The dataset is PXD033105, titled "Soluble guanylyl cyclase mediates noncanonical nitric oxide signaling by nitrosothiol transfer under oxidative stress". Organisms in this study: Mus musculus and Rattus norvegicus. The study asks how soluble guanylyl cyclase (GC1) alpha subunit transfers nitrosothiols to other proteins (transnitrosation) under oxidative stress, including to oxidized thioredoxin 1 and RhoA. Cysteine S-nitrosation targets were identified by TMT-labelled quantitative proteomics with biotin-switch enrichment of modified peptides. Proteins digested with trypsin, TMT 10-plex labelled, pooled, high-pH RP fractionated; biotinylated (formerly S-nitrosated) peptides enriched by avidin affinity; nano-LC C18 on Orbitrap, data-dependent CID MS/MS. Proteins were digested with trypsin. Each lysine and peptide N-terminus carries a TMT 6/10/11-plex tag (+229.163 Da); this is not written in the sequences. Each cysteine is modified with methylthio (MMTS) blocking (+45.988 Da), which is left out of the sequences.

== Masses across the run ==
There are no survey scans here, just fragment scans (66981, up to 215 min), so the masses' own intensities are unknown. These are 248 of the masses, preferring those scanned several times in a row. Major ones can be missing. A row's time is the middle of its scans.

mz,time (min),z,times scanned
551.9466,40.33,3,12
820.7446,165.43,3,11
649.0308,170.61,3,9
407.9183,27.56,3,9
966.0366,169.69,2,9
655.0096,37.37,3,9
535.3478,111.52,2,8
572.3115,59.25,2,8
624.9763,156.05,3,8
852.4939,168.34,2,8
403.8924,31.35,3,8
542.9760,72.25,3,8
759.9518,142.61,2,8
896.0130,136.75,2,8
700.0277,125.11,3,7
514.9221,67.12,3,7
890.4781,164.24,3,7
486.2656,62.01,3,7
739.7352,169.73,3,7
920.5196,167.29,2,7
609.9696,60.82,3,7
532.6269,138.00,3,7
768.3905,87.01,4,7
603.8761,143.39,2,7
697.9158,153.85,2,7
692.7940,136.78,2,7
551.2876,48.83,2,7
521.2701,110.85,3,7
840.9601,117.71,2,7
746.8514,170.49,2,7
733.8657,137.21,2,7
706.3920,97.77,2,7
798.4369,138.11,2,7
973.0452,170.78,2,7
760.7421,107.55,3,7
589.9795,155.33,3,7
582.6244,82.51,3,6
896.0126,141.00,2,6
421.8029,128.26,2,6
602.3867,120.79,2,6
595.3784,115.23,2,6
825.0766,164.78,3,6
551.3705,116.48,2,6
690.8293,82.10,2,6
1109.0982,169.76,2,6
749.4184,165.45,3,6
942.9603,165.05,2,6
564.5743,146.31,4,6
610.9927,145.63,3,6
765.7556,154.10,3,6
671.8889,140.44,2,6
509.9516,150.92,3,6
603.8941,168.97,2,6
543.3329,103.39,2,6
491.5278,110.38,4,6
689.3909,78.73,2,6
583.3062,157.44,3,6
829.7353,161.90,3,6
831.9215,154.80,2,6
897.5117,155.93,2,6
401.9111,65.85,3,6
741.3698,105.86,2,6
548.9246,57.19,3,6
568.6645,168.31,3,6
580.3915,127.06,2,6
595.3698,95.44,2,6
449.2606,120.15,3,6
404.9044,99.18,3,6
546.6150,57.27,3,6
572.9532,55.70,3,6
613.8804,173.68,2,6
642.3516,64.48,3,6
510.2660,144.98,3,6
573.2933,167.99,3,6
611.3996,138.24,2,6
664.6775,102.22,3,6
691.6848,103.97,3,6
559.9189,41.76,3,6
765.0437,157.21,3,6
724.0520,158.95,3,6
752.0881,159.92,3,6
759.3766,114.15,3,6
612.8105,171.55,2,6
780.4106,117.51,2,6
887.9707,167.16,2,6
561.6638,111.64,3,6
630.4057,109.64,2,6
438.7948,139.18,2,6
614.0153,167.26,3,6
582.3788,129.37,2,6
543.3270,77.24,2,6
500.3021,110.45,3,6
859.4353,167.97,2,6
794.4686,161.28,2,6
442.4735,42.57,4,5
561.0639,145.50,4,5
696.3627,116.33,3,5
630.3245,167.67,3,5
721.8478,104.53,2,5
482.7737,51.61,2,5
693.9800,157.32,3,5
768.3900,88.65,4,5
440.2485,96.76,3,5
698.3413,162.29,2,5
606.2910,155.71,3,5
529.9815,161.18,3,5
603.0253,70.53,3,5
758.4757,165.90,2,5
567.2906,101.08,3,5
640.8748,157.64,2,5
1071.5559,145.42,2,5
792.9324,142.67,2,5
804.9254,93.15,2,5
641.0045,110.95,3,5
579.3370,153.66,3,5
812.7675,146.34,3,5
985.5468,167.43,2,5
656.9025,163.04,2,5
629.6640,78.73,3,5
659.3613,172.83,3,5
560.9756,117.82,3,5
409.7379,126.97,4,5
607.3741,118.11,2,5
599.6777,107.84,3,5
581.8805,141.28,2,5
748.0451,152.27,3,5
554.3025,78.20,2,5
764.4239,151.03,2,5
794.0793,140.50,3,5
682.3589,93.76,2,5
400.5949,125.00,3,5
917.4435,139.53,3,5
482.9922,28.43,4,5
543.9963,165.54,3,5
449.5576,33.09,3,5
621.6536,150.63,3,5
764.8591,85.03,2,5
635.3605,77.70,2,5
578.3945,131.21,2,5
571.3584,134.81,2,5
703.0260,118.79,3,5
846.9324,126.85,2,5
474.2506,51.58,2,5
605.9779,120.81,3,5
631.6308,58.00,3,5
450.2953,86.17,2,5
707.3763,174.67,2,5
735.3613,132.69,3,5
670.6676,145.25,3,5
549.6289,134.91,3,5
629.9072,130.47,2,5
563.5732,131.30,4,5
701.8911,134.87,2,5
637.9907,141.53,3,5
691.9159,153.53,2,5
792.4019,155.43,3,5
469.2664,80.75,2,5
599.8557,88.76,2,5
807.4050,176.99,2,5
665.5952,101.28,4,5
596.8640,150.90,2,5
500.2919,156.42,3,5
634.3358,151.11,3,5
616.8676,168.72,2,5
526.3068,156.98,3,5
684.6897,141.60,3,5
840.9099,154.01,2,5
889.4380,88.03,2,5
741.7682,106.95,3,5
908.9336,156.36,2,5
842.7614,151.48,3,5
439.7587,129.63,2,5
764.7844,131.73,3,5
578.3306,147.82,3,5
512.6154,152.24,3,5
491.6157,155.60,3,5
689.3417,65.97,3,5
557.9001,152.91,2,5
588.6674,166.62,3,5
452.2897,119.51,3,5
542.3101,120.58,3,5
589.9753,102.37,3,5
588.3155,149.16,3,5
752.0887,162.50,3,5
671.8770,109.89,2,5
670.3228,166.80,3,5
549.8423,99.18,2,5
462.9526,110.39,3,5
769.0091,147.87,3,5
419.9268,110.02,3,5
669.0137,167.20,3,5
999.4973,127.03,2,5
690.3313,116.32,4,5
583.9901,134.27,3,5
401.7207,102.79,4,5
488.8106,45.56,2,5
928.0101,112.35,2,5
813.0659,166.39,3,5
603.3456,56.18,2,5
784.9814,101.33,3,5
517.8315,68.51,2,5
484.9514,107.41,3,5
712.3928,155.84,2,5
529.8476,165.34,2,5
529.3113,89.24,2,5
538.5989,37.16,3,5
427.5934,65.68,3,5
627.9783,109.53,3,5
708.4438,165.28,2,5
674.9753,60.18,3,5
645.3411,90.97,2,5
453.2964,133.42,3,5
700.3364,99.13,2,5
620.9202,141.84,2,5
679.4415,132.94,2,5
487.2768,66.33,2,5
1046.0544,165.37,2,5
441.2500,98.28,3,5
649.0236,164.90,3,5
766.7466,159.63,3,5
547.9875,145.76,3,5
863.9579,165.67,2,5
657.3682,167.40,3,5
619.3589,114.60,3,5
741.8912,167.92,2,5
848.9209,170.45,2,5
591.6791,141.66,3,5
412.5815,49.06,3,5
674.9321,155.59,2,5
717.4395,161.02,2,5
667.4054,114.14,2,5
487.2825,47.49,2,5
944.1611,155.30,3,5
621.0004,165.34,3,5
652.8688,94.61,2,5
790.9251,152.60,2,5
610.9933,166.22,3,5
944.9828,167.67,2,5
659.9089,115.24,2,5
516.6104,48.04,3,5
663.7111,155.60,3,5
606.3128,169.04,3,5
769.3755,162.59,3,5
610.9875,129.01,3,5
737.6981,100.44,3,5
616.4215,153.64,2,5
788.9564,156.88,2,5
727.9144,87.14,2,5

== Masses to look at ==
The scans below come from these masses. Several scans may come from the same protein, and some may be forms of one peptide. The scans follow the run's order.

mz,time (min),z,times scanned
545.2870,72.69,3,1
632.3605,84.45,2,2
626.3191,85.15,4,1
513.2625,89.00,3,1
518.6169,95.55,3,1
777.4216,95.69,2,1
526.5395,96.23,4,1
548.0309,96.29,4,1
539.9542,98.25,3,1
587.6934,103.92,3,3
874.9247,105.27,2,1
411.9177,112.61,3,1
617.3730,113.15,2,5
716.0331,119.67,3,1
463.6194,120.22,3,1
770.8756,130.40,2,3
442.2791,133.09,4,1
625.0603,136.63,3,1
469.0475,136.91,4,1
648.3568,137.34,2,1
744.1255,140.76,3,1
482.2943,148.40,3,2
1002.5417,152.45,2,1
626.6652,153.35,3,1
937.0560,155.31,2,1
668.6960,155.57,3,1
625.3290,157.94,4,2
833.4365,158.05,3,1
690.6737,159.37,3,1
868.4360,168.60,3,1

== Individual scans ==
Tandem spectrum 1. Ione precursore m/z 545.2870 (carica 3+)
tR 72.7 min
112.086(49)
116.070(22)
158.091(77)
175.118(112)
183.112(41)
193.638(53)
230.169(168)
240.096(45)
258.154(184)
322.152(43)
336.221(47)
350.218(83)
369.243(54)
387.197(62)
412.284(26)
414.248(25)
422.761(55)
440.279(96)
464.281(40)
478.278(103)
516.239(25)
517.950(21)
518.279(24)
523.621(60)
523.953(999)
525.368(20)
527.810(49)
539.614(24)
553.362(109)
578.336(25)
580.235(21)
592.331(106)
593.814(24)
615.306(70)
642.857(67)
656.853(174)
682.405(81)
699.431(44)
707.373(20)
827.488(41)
Proposed sequence: RALEQQVEEM(+15.99)R
Estimated probability: 0.99
Runners-up: none found
Source protein: Myosin-10 (Myh10, Q61879, Mus musculus)
Assigned peaks:
* 523.95 = precursor-CH4SO+++
* 258.15 = y2-CH4SO
* 656.85 = b9++
* 230.17 = tag ion
* 175.12 = y1
* 553.36 = b3-NH3
* 592.33 = b8++
* 478.28 = b6++
* 440.28 = b2-NH3
* 350.22 = b4++
* 682.41 = b4-NH3
* 158.09 = y1-NH3
* 615.31 = y5-CH4SO
* 387.20 = y3-CH4SO
* 193.64 = b1++
* 527.81 = b7++
* 112.09 = imm. R-NH3
* 699.43 = b4
* 322.15 = y2
* 827.49 = b5
* 414.25 = b5++
* 516.24 = y4-CH4SO
* 539.61 = precursor-NH3+++
* 580.24 = y4

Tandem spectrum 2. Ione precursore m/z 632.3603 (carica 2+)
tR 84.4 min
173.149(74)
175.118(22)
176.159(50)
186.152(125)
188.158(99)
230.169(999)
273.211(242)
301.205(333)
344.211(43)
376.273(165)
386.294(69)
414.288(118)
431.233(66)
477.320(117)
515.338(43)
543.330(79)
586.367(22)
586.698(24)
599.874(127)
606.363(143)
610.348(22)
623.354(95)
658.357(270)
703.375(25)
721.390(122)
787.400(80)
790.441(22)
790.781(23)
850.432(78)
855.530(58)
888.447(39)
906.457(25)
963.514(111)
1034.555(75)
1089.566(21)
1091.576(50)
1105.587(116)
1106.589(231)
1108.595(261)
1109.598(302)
Proposed sequence: ALEDETK
Estimated probability: 0.99
Runners-up: none found
Source protein: Myosin-10 (Myh10, Q61879, Mus musculus)
Assigned peaks:
* 230.17 = tag ion
* 301.21 = b1
* 658.36 = b4
* 273.21 = a1
* 376.27 = y1
* 606.36 = y3
* 721.39 = y4
* 414.29 = b2
* 477.32 = y2
* 963.51 = y6
* 623.35 = precursor-H2O++
* 787.40 = b5
* 543.33 = b3
* 850.43 = y5
* 386.29 = a2
* 515.34 = a3
* 888.45 = b6
* 703.38 = y4-H2O

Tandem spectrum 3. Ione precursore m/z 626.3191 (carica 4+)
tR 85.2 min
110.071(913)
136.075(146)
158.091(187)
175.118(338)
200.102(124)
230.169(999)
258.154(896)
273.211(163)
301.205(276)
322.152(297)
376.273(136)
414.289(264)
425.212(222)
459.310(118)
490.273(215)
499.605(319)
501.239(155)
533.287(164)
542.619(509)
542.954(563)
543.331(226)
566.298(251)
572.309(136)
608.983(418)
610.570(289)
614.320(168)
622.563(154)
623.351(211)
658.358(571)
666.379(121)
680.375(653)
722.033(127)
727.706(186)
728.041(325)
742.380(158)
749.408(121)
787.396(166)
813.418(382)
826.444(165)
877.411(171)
Compared with scan 2, the neutral mass is about 1238.54 Da heavier. Recurring here: scan 2's b1, b2, b3, b4 and b5.
Proposed sequence: ALEDETKNHEAQIQDM(+15.99)R
Estimated probability: 0.99
Runners-up: none found
Source protein: Myosin-10 (Myh10, Q61879, Mus musculus)
Assigned peaks:
* 230.17 = tag ion
* 110.07 = imm. H
* 258.15 = y2-CH4SO
* 680.38 = b8++
* 658.36 = b4
* 542.95 = b10+++ isotope
* 542.62 = b10+++
* 608.98 = b12+++
* 813.42 = b10++
* 175.12 = y1
* 728.04 = b15+++ isotope
* 499.61 = b9+++
* 322.15 = y2
* 301.21 = b1
* 414.29 = b2
* 566.30 = b11+++
* 543.33 = b3
* 623.35 = b7++
* 158.09 = y1-NH3
* 727.71 = b15+++
* 877.41 = y7
* 614.32 = y5-CH4SO
* 787.40 = b5
* 273.21 = a1
* 742.38 = y6-CH4SO
* 501.24 = y4-CH4SO
* 200.10 = int. AQ
* 459.31 = int. TK

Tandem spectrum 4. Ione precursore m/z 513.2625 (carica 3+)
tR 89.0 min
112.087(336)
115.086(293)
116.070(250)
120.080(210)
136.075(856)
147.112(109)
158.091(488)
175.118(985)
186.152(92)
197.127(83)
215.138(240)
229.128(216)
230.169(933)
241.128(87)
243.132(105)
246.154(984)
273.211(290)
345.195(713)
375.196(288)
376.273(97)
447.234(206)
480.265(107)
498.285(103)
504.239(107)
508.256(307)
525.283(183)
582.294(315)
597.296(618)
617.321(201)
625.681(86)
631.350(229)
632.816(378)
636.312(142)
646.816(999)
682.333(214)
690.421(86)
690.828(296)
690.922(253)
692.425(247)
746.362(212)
Proposed sequence: DYQRELEEAR
Estimated probability: 0.99
Runners-up: none found
Source protein: Myosin-10 (Myh10, Q61879, Mus musculus)
Assigned peaks:
* 646.82 = b8++
* 175.12 = y1
* 246.15 = y2
* 230.17 = tag ion
* 136.08 = imm. Y
* 345.20 = b1
* 597.30 = y9++
* 158.09 = y1-NH3
* 112.09 = imm. R-NH3
* 582.29 = b7++
* 508.26 = b2
* 375.20 = y3
* 215.14 = int. EL-CO
* 229.13 = y2-NH3
* 682.33 = b9++
* 746.36 = y6
* 617.32 = y5
* 636.31 = b3
* 480.27 = a2
* 504.24 = y4
* 243.13 = int. EL

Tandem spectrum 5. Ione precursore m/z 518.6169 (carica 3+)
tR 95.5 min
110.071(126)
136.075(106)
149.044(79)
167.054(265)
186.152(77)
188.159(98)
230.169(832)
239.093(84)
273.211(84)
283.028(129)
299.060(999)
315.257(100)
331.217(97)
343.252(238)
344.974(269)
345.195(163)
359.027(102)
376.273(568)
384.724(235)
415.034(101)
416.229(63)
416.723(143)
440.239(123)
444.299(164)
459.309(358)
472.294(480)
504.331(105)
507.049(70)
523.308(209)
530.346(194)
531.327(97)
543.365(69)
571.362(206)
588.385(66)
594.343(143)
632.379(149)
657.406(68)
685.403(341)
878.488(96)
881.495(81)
Proposed sequence: LEVNM(+15.99)QAM(+15.99)K
Estimated probability: 0.99
Runners-up: none found
Source protein: Myosin-10 (Myh10, Q61879, Mus musculus)
Assigned peaks:
* 230.17 = tag ion
* 376.27 = y1
* 472.29 = b2
* 459.31 = y2-CH4SO
* 685.40 = b4
* 343.25 = b1
* 523.31 = y2
* 571.36 = b3
* 530.35 = y3-CH4SO
* 444.30 = a2
* 594.34 = y3
* 315.26 = a1
* 543.37 = a3
* 657.41 = a4

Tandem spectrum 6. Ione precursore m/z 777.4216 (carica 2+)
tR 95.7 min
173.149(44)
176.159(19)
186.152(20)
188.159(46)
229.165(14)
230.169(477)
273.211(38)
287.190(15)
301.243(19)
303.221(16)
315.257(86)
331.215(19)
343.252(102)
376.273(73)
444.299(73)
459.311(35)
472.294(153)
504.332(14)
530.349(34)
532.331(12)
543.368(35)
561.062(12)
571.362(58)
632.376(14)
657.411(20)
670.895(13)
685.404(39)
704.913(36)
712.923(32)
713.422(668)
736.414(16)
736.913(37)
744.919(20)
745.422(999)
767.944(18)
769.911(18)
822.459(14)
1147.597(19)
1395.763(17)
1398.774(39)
Same neutral mass as scan 5, at another charge and at about the same time. Shared peaks include that scan's b1, b2, b3, b4 and y1.
Proposed sequence: LEVNM(+15.99)QAM(+15.99)K
Estimated probability: 0.99
Runners-up: none found
Source protein: Myosin-10 (Myh10, Q61879, Mus musculus)
Assigned peaks:
* 745.42 = precursor-CH4SO++
* 230.17 = tag ion
* 472.29 = b2
* 343.25 = b1
* 315.26 = a1
* 444.30 = a2
* 376.27 = y1
* 571.36 = b3
* 685.40 = b4
* 543.37 = a3
* 459.31 = y2-CH4SO
* 530.35 = y3-CH4SO
* 657.41 = a4
* 1147.60 = y8-CH4SO

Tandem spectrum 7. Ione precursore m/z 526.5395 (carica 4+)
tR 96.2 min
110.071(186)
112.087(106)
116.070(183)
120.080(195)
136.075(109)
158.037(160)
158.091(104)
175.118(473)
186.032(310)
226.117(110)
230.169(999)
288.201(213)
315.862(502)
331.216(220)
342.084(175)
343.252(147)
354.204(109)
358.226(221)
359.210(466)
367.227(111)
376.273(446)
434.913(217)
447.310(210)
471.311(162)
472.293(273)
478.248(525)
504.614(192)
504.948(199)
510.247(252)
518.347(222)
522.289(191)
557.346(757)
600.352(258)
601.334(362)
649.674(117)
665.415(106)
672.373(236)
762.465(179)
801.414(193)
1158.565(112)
Proposed sequence: ELEAELEDERKQR
Estimated probability: 0.99
Runners-up: none found
Source protein: Myosin-10 (Myh10, Q61879, Mus musculus)
Assigned peaks:
* 230.17 = tag ion
* 315.86 = y5+++
* 175.12 = y1
* 359.21 = b1
* 601.33 = b3
* 472.29 = b2
* 672.37 = b4
* 331.22 = a1
* 434.91 = y8+++
* 801.41 = b5
* 1158.57 = b8
* 354.20 = y6+++
* 112.09 = imm. R-NH3
* 158.09 = y1-NH3

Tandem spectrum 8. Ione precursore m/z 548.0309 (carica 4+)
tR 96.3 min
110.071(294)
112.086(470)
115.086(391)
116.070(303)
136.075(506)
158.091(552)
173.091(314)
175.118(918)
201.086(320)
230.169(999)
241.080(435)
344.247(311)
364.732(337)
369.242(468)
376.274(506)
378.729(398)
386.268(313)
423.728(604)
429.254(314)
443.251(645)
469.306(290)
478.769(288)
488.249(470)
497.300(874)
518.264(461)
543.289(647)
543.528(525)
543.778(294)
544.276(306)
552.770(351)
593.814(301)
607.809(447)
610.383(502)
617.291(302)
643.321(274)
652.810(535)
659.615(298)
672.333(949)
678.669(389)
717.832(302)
Proposed sequence: RQLEEAEEEATRANASR
Estimated probability: 0.99
Runners-up: none found
Source protein: Myosin-10 (Myh10, Q61879, Mus musculus)
Assigned peaks:
* 230.17 = tag ion
* 672.33 = b9++
* 175.12 = y1
* 497.30 = b2-NH3
* 543.29 = b7++
* 443.25 = b5++
* 423.73 = y8++
* 158.09 = y1-NH3
* 652.81 = y12++
* 543.53 = precursor-H2O++++
* 610.38 = b3-NH3
* 112.09 = imm. R-NH3
* 488.25 = y9++
* 518.26 = y5
* 607.81 = b8++
* 378.73 = b4++
* 552.77 = y10++
* 201.09 = int. EA
* 173.09 = int. AT
* 386.27 = b1
* 617.29 = y11++
* 543.78 = precursor-NH3++++
* 478.77 = b6++
* 643.32 = b15+++

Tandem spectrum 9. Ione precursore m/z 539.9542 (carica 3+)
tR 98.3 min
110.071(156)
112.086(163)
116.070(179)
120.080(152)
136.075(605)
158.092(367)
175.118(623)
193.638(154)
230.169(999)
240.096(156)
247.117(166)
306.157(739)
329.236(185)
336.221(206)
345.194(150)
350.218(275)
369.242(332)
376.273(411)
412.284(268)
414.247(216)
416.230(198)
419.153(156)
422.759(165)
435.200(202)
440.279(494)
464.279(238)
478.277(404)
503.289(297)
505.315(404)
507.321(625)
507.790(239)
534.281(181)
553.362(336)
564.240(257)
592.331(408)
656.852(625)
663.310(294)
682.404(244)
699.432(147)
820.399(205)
Compared with scan 1, the neutral mass is about 16.00 Da lighter. Recurring here: scan 1's b1++, b4, b4++, b5++, b6++, b8++, b9++ and y1. Moved by the same mass: scan 1's y2 to 306.16, y4 to 564.24.
Proposed sequence: RALEQQVEEMR
Estimated probability: 0.99
Runners-up: none found
Source protein: Myosin-10 (Myh10, Q61879, Mus musculus)
Assigned peaks:
* 230.17 = tag ion
* 306.16 = y2
* 656.85 = b9++
* 175.12 = y1
* 440.28 = b2-NH3
* 592.33 = b8++
* 478.28 = b6++
* 158.09 = y1-NH3
* 553.36 = b3-NH3
* 663.31 = y5
* 350.22 = b4++
* 564.24 = y4
* 682.40 = b4-NH3
* 414.25 = b5++
* 435.20 = y3
* 534.28 = precursor-NH3+++
* 112.09 = imm. R-NH3
* 193.64 = b1++
* 699.43 = b4

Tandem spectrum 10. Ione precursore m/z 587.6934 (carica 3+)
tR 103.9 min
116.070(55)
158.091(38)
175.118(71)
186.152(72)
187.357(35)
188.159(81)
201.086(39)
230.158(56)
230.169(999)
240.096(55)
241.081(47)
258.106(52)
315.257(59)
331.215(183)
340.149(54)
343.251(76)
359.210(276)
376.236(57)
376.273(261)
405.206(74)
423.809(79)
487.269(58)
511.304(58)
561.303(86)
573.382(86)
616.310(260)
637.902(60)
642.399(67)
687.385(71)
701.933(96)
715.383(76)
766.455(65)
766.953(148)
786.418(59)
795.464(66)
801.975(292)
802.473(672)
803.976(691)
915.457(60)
Proposed sequence: EQEVAELKK
Estimated probability: 0.99
Runners-up: none found
Source protein: Myosin-10 (Myh10, Q61879, Mus musculus)
Assigned peaks:
* 230.17 = tag ion
* 359.21 = b1
* 376.27 = y1
* 616.31 = b3
* 331.22 = a1
* 701.93 = y8++
* 573.38 = y6++
* 423.81 = y3++
* 715.38 = b4
* 687.39 = a4
* 637.90 = y7++
* 915.46 = b6
* 786.42 = b5
* 487.27 = b2

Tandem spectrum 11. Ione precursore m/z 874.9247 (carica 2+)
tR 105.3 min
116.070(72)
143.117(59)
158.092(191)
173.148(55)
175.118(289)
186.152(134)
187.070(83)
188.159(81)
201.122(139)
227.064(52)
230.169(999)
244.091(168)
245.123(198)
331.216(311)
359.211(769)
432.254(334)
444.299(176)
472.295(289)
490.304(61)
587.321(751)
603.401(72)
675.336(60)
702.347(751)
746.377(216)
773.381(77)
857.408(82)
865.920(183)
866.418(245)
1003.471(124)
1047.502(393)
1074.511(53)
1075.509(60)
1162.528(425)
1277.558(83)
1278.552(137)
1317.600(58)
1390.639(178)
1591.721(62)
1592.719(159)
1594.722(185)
Proposed sequence: ELDDATEANEGLSR
Estimated probability: 0.99
Runners-up: none found
Source protein: Myosin-10 (Myh10, Q61879, Mus musculus)
Assigned peaks:
* 230.17 = tag ion
* 359.21 = b1
* 587.32 = b3
* 702.35 = b4
* 1162.53 = y11
* 1047.50 = y10
* 432.25 = y4
* 331.22 = a1
* 175.12 = y1
* 472.30 = b2
* 866.42 = precursor-NH3++
* 746.38 = y7
* 245.12 = y2-NH3
* 158.09 = y1-NH3
* 865.92 = precursor-H2O++
* 1390.64 = y13
* 444.30 = a2
* 244.09 = int. NE
* 201.12 = int. LS
* 1003.47 = b7
* 1277.56 = y12
* 187.07 = int. DA
* 857.41 = y8-H2O
* 773.38 = b5
* 1075.51 = b8 isotope
* 675.34 = y6
* 1317.60 = b10
* 1074.51 = b8

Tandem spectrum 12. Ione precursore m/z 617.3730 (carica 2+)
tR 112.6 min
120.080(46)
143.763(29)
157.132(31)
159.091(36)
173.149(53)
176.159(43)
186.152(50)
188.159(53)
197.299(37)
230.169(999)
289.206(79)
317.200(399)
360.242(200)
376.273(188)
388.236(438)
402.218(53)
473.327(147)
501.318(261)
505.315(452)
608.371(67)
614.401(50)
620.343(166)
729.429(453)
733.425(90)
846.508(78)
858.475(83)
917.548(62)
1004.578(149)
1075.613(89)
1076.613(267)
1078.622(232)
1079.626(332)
Proposed sequence: SALLDEK
Estimated probability: 0.98
Runners-up: none found
Source protein: Myosin-10 (Myh10, Q61879, Mus musculus)
Assigned peaks:
* 230.17 = tag ion
* 729.43 = b5
* 505.32 = y2
* 388.24 = b2
* 317.20 = b1
* 501.32 = b3
* 360.24 = a2
* 376.27 = y1
* 620.34 = y3
* 473.33 = a3
* 733.43 = y4
* 858.48 = b6
* 289.21 = a1
* 846.51 = y5
* 608.37 = precursor-H2O++
* 917.55 = y6
* 614.40 = b4

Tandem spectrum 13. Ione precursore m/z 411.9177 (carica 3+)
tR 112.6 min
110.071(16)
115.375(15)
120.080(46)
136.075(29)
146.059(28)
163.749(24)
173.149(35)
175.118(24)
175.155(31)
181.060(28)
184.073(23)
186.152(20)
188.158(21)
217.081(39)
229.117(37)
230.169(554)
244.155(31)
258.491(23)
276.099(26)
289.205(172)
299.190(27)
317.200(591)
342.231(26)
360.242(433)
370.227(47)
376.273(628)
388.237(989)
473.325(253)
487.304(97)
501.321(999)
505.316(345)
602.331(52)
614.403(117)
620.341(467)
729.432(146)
Same neutral mass as scan 12, in a different charge state and at about the same time. Recurring here: scan 12's b1, b2, b3, b4, b5, y1, y2 and y3.
Proposed sequence: SALLDEK
Estimated probability: 0.98
Runners-up: none found
Source protein: Myosin-10 (Myh10, Q61879, Mus musculus)
Assigned peaks:
* 501.32 = b3
* 388.24 = b2
* 376.27 = y1
* 317.20 = b1
* 230.17 = tag ion
* 620.34 = y3
* 360.24 = a2
* 505.32 = y2
* 473.33 = a3
* 289.21 = a1
* 729.43 = b5
* 614.40 = b4
* 487.30 = y2-H2O
* 602.33 = y3-H2O
* 370.23 = b2-H2O
* 229.12 = int. LD
* 244.16 = y2-H2O++

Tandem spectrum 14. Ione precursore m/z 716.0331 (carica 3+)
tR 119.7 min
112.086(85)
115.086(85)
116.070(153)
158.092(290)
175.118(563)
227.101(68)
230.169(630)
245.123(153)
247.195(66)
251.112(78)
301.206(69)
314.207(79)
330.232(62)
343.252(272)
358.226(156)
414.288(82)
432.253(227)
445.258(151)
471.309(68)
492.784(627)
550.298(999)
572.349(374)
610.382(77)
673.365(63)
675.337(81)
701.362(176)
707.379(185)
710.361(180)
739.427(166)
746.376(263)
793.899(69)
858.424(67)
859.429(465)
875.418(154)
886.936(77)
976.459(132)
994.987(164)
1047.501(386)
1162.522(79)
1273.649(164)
Against scan 11, this peptide measures about 397.24 Da heavier. The peaks in common include scan 11's y1, y4, y6, y7, y10 and y11.
Proposed sequence: LQRELDDATEANEGLSR
Estimated probability: 0.99
Runners-up: none found
Source protein: Myosin-10 (Myh10, Q61879, Mus musculus)
Assigned peaks:
* 550.30 = b7++
* 230.17 = tag ion
* 492.78 = b6++
* 175.12 = y1
* 1047.50 = y10
* 158.09 = y1-NH3
* 343.25 = b1
* 746.38 = y7
* 432.25 = y4
* 710.36 = precursor-NH3+++
* 739.43 = b4-NH3
* 875.42 = y8
* 245.12 = y2-NH3
* 976.46 = y9
* 112.09 = imm. R-NH3
* 675.34 = y6
* 314.21 = b3++
* 1162.52 = y11
* 610.38 = b3-NH3
* 471.31 = b2

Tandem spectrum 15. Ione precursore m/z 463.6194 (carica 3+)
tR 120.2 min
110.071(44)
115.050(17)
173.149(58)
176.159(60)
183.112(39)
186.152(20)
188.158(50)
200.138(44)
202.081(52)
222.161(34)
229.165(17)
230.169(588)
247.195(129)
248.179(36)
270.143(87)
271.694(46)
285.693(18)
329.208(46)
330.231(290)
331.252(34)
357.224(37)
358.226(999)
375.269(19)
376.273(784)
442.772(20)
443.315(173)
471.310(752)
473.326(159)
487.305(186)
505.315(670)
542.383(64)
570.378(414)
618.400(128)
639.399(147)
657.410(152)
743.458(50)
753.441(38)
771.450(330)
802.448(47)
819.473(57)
Proposed sequence: QIVSNLEK
Estimated probability: 0.50
Runners-up: QLVSNLEK (0.50)
Source protein: Myosin-10 (Myh10, Q61879, Mus musculus) (or a close relative)
Assigned peaks under the best match:
* 358.23 = b1
* 376.27 = y1
* 471.31 = b2
* 505.32 = y2
* 230.17 = tag ion
* 570.38 = b3
* 771.45 = b5
* 330.23 = a1
* 487.31 = y2-H2O
* 443.32 = a2
* 657.41 = b4
* 639.40 = b4-H2O
* 618.40 = y3
* 542.38 = a3
* 819.47 = y5
* 202.08 = int. SN
* 743.46 = a5
* 802.45 = y5-NH3
* 753.44 = b5-H2O

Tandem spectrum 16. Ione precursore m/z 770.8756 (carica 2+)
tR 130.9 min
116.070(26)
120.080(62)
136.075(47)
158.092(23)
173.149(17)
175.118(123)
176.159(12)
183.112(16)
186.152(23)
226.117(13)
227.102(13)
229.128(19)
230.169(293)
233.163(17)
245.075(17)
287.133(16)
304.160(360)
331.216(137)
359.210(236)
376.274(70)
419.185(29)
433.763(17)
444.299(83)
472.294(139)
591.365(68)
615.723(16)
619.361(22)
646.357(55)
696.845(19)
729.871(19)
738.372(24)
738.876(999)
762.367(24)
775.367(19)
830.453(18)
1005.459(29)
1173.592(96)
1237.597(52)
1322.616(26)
Proposed sequence: EIFM(+15.99)QVEDER
Estimated probability: 0.99
Runners-up: none found
Source protein: Myosin-10 (Myh10, Q61879, Mus musculus)
Assigned peaks:
* 738.88 = precursor-CH4SO++
* 304.16 = y2
* 230.17 = tag ion
* 359.21 = b1
* 472.29 = b2
* 331.22 = a1
* 175.12 = y1
* 1173.59 = b8-CH4SO
* 444.30 = a2
* 591.37 = a3
* 120.08 = imm. F
* 1237.60 = b8
* 419.19 = y3
* 1005.46 = y8-CH4SO
* 762.37 = precursor-NH3++
* 158.09 = y1-NH3
* 619.36 = b3
* 830.45 = b5-CH4SO
* 245.08 = int. ED
* 287.13 = y2-NH3

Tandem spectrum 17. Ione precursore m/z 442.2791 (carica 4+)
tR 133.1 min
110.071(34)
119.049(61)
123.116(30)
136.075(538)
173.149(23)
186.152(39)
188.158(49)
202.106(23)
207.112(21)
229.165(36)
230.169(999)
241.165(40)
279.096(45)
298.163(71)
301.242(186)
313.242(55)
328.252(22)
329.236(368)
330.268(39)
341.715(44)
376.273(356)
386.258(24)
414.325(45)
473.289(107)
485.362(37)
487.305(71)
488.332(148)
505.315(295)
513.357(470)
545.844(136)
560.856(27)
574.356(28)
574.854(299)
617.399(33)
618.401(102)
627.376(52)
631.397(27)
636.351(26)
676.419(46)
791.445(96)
Proposed sequence: VLAYDKLEK
Estimated probability: 0.99
Runners-up: none found
Source protein: Myosin-10 (Myh10, Q61879, Mus musculus)
Assigned peaks:
* 230.17 = tag ion
* 136.08 = imm. Y
* 513.36 = b3
* 329.24 = b1
* 376.27 = y1
* 574.85 = b6++
* 505.32 = y2
* 301.24 = a1
* 488.33 = y4++
* 545.84 = y5++
* 473.29 = int. DK
* 618.40 = y3
* 791.45 = b5
* 487.31 = y2-H2O
* 627.38 = y6++
* 676.42 = b4
* 414.33 = a2
* 279.10 = int. YD
* 485.36 = a3
* 631.40 = b7++
* 636.35 = int. YDK

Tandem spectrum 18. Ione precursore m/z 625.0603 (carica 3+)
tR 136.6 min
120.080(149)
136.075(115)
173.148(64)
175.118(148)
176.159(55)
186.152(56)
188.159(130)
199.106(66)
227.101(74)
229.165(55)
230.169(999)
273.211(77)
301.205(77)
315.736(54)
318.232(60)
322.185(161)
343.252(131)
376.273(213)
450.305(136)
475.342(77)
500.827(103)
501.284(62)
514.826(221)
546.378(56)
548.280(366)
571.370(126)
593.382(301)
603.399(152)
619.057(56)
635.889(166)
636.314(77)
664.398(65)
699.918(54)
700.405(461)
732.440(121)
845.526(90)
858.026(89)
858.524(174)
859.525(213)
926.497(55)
Proposed sequence: AKLQELEGAVK
Estimated probability: 0.99
Runners-up: none found
Source protein: Myosin-10 (Myh10, Q61879, Mus musculus)
Assigned peaks:
* 230.17 = tag ion
* 514.83 = b5++
* 376.27 = y1
* 635.89 = b7++
* 603.40 = y4
* 450.31 = b4++
* 571.37 = b6++
* 732.44 = y5
* 845.53 = y6
* 475.34 = y2
* 301.21 = b1
* 273.21 = a1
* 664.40 = b8++
* 619.06 = precursor-H2O+++
* 546.38 = y3
* 699.92 = b9++

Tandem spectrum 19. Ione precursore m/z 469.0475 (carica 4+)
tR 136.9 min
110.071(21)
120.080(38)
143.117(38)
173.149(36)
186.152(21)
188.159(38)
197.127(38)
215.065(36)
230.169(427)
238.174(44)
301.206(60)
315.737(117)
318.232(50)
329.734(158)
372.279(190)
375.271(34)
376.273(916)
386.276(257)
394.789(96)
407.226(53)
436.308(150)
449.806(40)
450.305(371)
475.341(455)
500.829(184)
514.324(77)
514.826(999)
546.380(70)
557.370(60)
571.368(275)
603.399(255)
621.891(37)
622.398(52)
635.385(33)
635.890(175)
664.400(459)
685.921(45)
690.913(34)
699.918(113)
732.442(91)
Same neutral mass as scan 18, at another charge and at about the same time. Recurring here: that scan's b7++, b8++, b9++, y1, y2, y3, y4 and y5.
Proposed sequence: AKLQELEGAVK
Estimated probability: 0.99
Runners-up: none found
Source protein: Myosin-10 (Myh10, Q61879, Mus musculus)
Assigned peaks:
* 514.83 = b5++
* 376.27 = y1
* 664.40 = b8++
* 475.34 = y2
* 230.17 = tag ion
* 450.31 = b4++
* 571.37 = b6++
* 386.28 = b3++
* 603.40 = y4
* 635.89 = b7++
* 329.73 = b2++
* 699.92 = b9++
* 732.44 = y5
* 546.38 = y3
* 301.21 = b1
* 238.17 = y2++
* 690.91 = b9-H2O++

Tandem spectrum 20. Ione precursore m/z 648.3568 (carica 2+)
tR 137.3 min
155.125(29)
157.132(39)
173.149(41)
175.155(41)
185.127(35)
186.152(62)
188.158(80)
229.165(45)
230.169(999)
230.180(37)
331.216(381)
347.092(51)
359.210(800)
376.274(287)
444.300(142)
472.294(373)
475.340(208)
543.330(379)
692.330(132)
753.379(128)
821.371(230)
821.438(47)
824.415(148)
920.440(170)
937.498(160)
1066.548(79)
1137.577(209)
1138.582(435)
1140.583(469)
Proposed sequence: ELACEVK
Estimated probability: 0.99
Runners-up: none found
Source protein: Myosin-10 (Myh10, Q61879, Mus musculus)
Assigned peaks:
* 230.17 = tag ion
* 359.21 = b1
* 331.22 = a1
* 543.33 = b3
* 472.29 = b2
* 376.27 = y1
* 821.37 = b5
* 475.34 = y2
* 920.44 = b6
* 937.50 = y6
* 824.42 = y5
* 444.30 = a2
* 692.33 = b4
* 753.38 = y4
* 157.13 = int. LA-CO
* 185.13 = int. LA

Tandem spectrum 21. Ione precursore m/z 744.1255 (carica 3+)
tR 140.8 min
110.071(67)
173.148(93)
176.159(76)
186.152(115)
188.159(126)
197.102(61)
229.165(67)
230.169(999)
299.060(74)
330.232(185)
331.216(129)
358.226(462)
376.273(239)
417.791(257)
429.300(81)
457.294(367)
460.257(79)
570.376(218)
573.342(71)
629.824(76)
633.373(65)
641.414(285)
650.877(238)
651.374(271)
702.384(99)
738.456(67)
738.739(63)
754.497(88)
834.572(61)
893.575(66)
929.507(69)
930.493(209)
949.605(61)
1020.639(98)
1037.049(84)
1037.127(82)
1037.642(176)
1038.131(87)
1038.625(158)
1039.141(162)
Proposed sequence: QVLALQSQLADTKK
Estimated probability: 0.99
Runners-up: none found
Source protein: Myosin-10 (Myh10, Q61879, Mus musculus)
Assigned peaks:
* 230.17 = tag ion
* 358.23 = b1
* 457.29 = b2
* 641.41 = b4
* 417.79 = y3++
* 376.27 = y1
* 570.38 = b3
* 330.23 = a1
* 1020.64 = y5
* 754.50 = b5
* 429.30 = a2
* 738.46 = precursor-NH3+++
* 834.57 = y3
* 949.61 = y4

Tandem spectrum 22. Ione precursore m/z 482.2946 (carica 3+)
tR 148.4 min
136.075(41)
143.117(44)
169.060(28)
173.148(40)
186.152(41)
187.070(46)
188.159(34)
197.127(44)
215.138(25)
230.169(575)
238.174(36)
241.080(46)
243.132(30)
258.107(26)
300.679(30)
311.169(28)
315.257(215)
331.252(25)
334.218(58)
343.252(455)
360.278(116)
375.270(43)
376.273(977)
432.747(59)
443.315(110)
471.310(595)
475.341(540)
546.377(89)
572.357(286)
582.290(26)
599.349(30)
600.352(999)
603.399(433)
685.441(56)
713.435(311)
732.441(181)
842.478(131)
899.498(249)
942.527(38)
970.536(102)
Compared with scan 18, the neutral mass is about 428.30 Da lighter. The peaks in common include scan 18's y1, y2, y3, y4 and y5.
Proposed sequence: LQELEGAVK
Estimated probability: 0.99
Runners-up: none found
Source protein: Myosin-10 (Myh10, Q61879, Mus musculus)
Assigned peaks:
* 600.35 = b3
* 376.27 = y1
* 471.31 = b2
* 230.17 = tag ion
* 475.34 = y2
* 343.25 = b1
* 603.40 = y4
* 713.44 = b4
* 572.36 = a3
* 899.50 = b6
* 315.26 = a1
* 732.44 = y5
* 842.48 = b5
* 443.32 = a2
* 970.54 = b7
* 546.38 = y3
* 685.44 = a4
* 187.07 = int. EG
* 238.17 = y2++
* 243.13 = int. EL
* 169.06 = int. EG-H2O
* 258.11 = int. QE
* 215.14 = int. EL-CO

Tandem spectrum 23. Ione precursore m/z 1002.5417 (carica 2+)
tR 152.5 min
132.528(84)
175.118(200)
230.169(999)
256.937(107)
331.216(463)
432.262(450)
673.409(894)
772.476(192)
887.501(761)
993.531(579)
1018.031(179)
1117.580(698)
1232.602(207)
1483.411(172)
Proposed sequence: TTLQVDTLNTELAAER
Estimated probability: 0.90
Runners-up: none found
Source protein: Myosin-10 (Myh10, Q61879, Mus musculus)
Assigned peaks:
* 230.17 = tag ion
* 673.41 = b4
* 887.50 = b6
* 1117.58 = y10
* 993.53 = precursor-H2O++
* 331.22 = b1
* 432.26 = b2
* 1232.60 = y11
* 175.12 = y1
* 772.48 = b5

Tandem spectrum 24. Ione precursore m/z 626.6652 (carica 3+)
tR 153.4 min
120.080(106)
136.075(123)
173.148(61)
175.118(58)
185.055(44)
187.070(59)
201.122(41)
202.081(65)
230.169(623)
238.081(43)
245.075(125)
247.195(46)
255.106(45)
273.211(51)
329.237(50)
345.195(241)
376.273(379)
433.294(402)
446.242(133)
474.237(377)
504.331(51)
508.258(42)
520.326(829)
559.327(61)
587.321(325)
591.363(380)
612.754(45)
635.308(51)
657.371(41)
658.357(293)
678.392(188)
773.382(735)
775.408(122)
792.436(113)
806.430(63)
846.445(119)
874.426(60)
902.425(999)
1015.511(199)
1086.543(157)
Proposed sequence: DELADEIANSASGK
Estimated probability: 0.99
Runners-up: none found
Source protein: Myosin-10 (Myh10, Q61879, Mus musculus)
Assigned peaks:
* 902.43 = b6
* 520.33 = y3
* 773.38 = b5
* 230.17 = tag ion
* 433.29 = y2
* 591.36 = y4
* 376.27 = y1
* 474.24 = b2
* 587.32 = b3
* 658.36 = b4
* 345.20 = b1
* 1015.51 = b7
* 678.39 = y5
* 1086.54 = b8
* 446.24 = a2
* 245.08 = int. DE
* 775.41 = y6-NH3
* 846.45 = y7-NH3
* 792.44 = y6
* 202.08 = int. NS
* 559.33 = a3
* 874.43 = a6
* 187.07 = int. AD

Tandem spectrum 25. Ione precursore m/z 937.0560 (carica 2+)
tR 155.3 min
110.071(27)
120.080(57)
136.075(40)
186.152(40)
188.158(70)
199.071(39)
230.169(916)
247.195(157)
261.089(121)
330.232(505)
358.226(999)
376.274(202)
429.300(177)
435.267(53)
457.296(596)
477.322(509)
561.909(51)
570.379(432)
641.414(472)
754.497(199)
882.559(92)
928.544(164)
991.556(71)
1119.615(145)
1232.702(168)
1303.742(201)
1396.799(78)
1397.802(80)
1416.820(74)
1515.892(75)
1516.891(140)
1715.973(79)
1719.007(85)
Against scan 21, the neutral mass is about 357.26 Da lighter. Recurring here: scan 21's b1, b2, b3, b4, b5 and y1. Moved by the same mass: scan 21's y3 to 477.32 (y2 here).
Proposed sequence: QVLALQSQLADTK
Estimated probability: 0.99
Runners-up: none found
Source protein: Myosin-10 (Myh10, Q61879, Mus musculus)
Assigned peaks:
* 358.23 = b1
* 230.17 = tag ion
* 457.30 = b2
* 477.32 = y2
* 330.23 = a1
* 641.41 = b4
* 570.38 = b3
* 376.27 = y1
* 1303.74 = y10
* 754.50 = b5
* 429.30 = a2
* 1232.70 = y9
* 928.54 = precursor-NH3++
* 1119.62 = y8
* 882.56 = b6
* 1397.80 = b11 isotope
* 1396.80 = b11
* 1515.89 = y12
* 1416.82 = y11
* 991.56 = y7

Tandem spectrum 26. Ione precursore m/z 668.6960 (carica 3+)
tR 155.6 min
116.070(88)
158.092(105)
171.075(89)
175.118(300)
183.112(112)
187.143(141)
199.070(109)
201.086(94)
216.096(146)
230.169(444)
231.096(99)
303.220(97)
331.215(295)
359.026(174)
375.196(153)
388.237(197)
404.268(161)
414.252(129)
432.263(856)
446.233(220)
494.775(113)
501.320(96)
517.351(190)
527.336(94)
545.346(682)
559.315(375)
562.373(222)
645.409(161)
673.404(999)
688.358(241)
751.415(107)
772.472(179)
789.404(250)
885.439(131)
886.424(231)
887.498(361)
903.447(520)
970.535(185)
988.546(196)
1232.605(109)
The same neutral mass as scan 23, in a different charge state, but 3 min later. Recurring here: scan 23's b1, b2, b4, b5, b6, y1 and y11.
Proposed sequence: TTLQVDTLNTELAAER
Estimated probability: 0.99
Runners-up: none found
Source protein: Myosin-10 (Myh10, Q61879, Mus musculus)
Assigned peaks:
* 673.40 = b4
* 432.26 = b2
* 545.35 = b3
* 903.45 = y8
* 230.17 = tag ion
* 559.32 = y5
* 887.50 = b6
* 175.12 = y1
* 331.22 = b1
* 789.40 = y7
* 688.36 = y6
* 886.42 = y8-NH3
* 446.23 = y4
* 988.55 = b7
* 517.35 = a3
* 970.54 = b7-H2O
* 772.47 = b5
* 404.27 = a2
* 645.41 = a4
* 375.20 = y3
* 216.10 = int. NT
* 885.44 = y8-H2O
* 414.25 = b2-H2O
* 1232.61 = y11
* 158.09 = y1-NH3
* 231.10 = int. TE
* 303.22 = a1
* 201.09 = int. AE
* 527.34 = b3-H2O

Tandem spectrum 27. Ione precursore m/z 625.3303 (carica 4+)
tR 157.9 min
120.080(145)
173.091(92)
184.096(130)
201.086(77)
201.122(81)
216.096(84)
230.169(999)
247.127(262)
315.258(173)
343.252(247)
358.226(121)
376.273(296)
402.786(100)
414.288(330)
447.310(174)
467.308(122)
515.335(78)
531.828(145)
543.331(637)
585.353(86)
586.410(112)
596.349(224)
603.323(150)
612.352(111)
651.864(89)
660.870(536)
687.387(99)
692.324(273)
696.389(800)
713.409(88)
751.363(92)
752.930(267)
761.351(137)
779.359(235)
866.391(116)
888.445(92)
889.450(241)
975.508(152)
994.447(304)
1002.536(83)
Proposed sequence: IAECSSQLAEEEEKAK
Estimated probability: 0.99
Runners-up: none found
Source protein: Myosin-10 (Myh10, Q61879, Mus musculus)
Assigned peaks:
* 230.17 = tag ion
* 696.39 = y8++
* 543.33 = b3
* 660.87 = y7++
* 414.29 = b2
* 994.45 = b7
* 376.27 = y1
* 692.32 = b4
* 752.93 = y9++
* 343.25 = b1
* 779.36 = b5
* 596.35 = y6++
* 447.31 = y2
* 315.26 = a1
* 531.83 = y5++
* 761.35 = b5-H2O
* 467.31 = y4++
* 866.39 = b6
* 402.79 = y3++
* 687.39 = y8-H2O++
* 173.09 = int. AE-CO
* 751.36 = a5
* 651.86 = y7-H2O++
* 216.10 = int. SQ
* 515.34 = a3
* 201.09 = int. AE

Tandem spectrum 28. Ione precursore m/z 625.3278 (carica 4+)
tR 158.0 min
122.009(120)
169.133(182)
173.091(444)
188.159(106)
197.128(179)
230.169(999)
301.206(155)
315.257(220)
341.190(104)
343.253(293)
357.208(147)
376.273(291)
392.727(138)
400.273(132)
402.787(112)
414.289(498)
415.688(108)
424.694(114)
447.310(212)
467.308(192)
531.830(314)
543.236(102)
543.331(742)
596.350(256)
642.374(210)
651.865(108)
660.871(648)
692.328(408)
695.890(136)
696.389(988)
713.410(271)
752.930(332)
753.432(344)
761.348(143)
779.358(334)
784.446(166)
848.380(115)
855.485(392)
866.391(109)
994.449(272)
The same precursor as scan 27 and at about the same time. The peaks in common include that scan's y2, y3++, y4++, y5++, y6++, y7++, y8++ and y9++.
Proposed sequence: IAECSSQLAEEEEKAK
Estimated probability: 0.99
Runners-up: none found
Source protein: Myosin-10 (Myh10, Q61879, Mus musculus)
Assigned peaks:
* 230.17 = tag ion
* 696.39 = y8++
* 543.33 = b3
* 660.87 = y7++
* 414.29 = b2
* 692.33 = b4
* 753.43 = y9++ isotope
* 779.36 = b5
* 752.93 = y9++
* 531.83 = y5++
* 343.25 = b1
* 376.27 = y1
* 994.45 = b7
* 596.35 = y6++
* 315.26 = a1
* 447.31 = y2
* 467.31 = y4++
* 761.35 = b5-H2O
* 848.38 = b6-H2O
* 402.79 = y3++
* 866.39 = b6
* 651.87 = y7-H2O++

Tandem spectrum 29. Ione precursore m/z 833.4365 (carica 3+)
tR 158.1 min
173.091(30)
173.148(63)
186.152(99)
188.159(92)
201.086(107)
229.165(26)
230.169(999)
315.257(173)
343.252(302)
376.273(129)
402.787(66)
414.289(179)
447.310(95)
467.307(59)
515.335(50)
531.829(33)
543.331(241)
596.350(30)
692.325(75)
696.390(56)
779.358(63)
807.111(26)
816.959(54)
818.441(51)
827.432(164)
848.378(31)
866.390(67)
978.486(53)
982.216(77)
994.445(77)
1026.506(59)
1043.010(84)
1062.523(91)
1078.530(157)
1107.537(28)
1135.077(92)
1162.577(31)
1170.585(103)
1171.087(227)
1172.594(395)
The same neutral mass as scan 27, at another charge and at about the same time. Shared peaks include that scan's b7, y1, y2, y3++, y4++, y5++, y6++ and y8++.
Proposed sequence: IAECSSQLAEEEEKAK
Estimated probability: 0.99
Runners-up: none found
Source protein: Myosin-10 (Myh10, Q61879, Mus musculus)
Assigned peaks:
* 230.17 = tag ion
* 343.25 = b1
* 543.33 = b3
* 414.29 = b2
* 315.26 = a1
* 827.43 = precursor-H2O+++
* 1078.53 = y15++
* 376.27 = y1
* 201.09 = int. AE
* 447.31 = y2
* 1043.01 = y14++
* 994.45 = b7
* 692.33 = b4
* 866.39 = b6
* 402.79 = y3++
* 779.36 = b5
* 1026.51 = b14++
* 467.31 = y4++
* 696.39 = y8++
* 816.96 = y10++
* 978.49 = y13++
* 515.34 = a3
* 531.83 = y5++
* 848.38 = b6-H2O
* 173.09 = int. AE-CO
* 596.35 = y6++
* 1107.54 = b8

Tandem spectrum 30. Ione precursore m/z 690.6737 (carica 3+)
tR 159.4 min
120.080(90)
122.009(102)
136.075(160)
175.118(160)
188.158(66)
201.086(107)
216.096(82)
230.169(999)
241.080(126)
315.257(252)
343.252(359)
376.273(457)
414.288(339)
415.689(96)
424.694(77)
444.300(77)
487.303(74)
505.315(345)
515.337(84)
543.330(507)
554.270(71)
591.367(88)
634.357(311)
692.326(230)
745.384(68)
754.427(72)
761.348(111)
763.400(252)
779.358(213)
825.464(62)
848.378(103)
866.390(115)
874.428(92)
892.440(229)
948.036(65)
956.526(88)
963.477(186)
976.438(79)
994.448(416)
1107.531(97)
Against scan 28, the neutral mass is about 428.28 Da lighter. Shared peaks include scan 28's b1, b2, b3, b4, b5, b6, b7 and y1.
Proposed sequence: IAECSSQLAEEEEK
Estimated probability: 0.99
Runners-up: none found
Source protein: Myosin-10 (Myh10, Q61879, Mus musculus)
Assigned peaks:
* 230.17 = tag ion
* 543.33 = b3
* 376.27 = y1
* 994.45 = b7
* 343.25 = b1
* 505.32 = y2
* 414.29 = b2
* 634.36 = y3
* 315.26 = a1
* 763.40 = y4
* 692.33 = b4
* 892.44 = y5
* 779.36 = b5
* 963.48 = y6
* 866.39 = b6
* 761.35 = b5-H2O
* 201.09 = int. AE
* 848.38 = b6-H2O
* 1107.53 = b8
* 874.43 = y5-H2O
* 515.34 = a3
* 216.10 = int. SQ
* 976.44 = b7-H2O
* 487.30 = y2-H2O
* 745.38 = y4-H2O

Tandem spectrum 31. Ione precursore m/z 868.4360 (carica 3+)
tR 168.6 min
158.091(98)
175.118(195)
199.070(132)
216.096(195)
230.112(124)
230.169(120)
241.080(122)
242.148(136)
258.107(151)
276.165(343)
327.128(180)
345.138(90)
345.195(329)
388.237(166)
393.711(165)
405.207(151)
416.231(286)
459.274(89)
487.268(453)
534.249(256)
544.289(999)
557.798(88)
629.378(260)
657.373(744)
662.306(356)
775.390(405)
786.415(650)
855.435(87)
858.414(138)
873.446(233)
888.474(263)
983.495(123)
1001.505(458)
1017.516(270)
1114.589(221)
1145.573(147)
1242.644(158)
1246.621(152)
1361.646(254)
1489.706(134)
Proposed sequence: DAAGLESQLQDTQELLQEETR
Estimated probability: 0.99
Runners-up: none found
Source protein: Myosin-10 (Myh10, Q61879, Mus musculus)
Assigned peaks:
* 544.29 = b4
* 657.37 = b5
* 786.42 = b6
* 1001.51 = b8
* 487.27 = b3
* 775.39 = y6
* 662.31 = y5
* 276.17 = y2
* 345.20 = b1
* 416.23 = b2
* 1017.52 = y8
* 888.47 = y7
* 629.38 = a5
* 534.25 = y4
* 1361.65 = y11
* 873.45 = b7
* 1114.59 = b9
* 216.10 = int. SQ
* 175.12 = y1
* 327.13 = int. ESQ-H2O
* 388.24 = a2
* 1242.64 = b10
* 1246.62 = y10
* 258.11 = int. QE
* 405.21 = y3
* 1145.57 = y9
* 242.15 = int. QL
* 1489.71 = y12
* 230.11 = int. TQ
* 983.50 = b8-H2O
* 230.17 = tag ion
* 158.09 = y1-NH3
* 345.14 = int. ESQ
* 459.27 = a3
* 855.44 = b7-H2O

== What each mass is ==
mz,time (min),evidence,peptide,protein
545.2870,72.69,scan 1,RALEQQVEEM(+15.99)R,Myh10
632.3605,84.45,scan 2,ALEDETK,Myh10
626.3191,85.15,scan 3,ALEDETKNHEAQIQDM(+15.99)R,Myh10
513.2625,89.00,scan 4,DYQRELEEAR,Myh10
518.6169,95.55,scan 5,LEVNM(+15.99)QAM(+15.99)K,Myh10
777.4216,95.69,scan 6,LEVNM(+15.99)QAM(+15.99)K,Myh10
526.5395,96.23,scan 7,ELEAELEDERKQR,Myh10
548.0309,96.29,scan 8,RQLEEAEEEATRANASR,Myh10
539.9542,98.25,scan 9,RALEQQVEEMR,Myh10
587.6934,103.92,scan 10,EQEVAELKK,Myh10
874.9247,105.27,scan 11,ELDDATEANEGLSR,Myh10
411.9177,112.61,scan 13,SALLDEK,Myh10
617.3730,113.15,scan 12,SALLDEK,Myh10
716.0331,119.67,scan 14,LQRELDDATEANEGLSR,Myh10
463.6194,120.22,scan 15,QIVSNLEK (I or L uncertain),Myh10 (or a close relative)
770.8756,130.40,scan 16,EIFM(+15.99)QVEDER,Myh10
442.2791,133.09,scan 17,VLAYDKLEK,Myh10
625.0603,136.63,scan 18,AKLQELEGAVK,Myh10
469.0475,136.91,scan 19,AKLQELEGAVK,Myh10
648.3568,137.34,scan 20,ELACEVK,Myh10
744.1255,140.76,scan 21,QVLALQSQLADTKK,Myh10
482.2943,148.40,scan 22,LQELEGAVK,Myh10
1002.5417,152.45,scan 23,TTLQVDTLNTELAAER,Myh10
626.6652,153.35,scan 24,DELADEIANSASGK,Myh10
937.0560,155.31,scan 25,QVLALQSQLADTK,Myh10
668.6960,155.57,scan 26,TTLQVDTLNTELAAER,Myh10
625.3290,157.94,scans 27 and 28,IAECSSQLAEEEEKAK,Myh10
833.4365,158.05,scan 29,IAECSSQLAEEEEKAK,Myh10
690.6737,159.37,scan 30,IAECSSQLAEEEEK,Myh10
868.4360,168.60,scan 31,DAAGLESQLQDTQELLQEETR,Myh10

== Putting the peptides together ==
- Scans 1, 2, 3, 4, 5, 6, 7, 8, 9, 10, 11, 12, 13, 14, 15, 16, 17, 18, 19, 20, 21, 22, 23, 24, 25, 26, 27, 28, 29, 30 and 31: 24 peptides of Myosin-10 (Myh10, Q61879, Mus musculus). These scans cover residues 1008-1023, 1173-1198, 1235-1241, 1309-1329, 1365-1378, 1412-1420, 1441-1448, 1535-1545, 1565-1573, 1600-1612, 1656-1665, 1711-1731, 1762-1777, 1799-1809, 1853-1862, 1884-1900 and 1903-1919 of its 1976 residues. 1 of the peptides could also come from a close relative.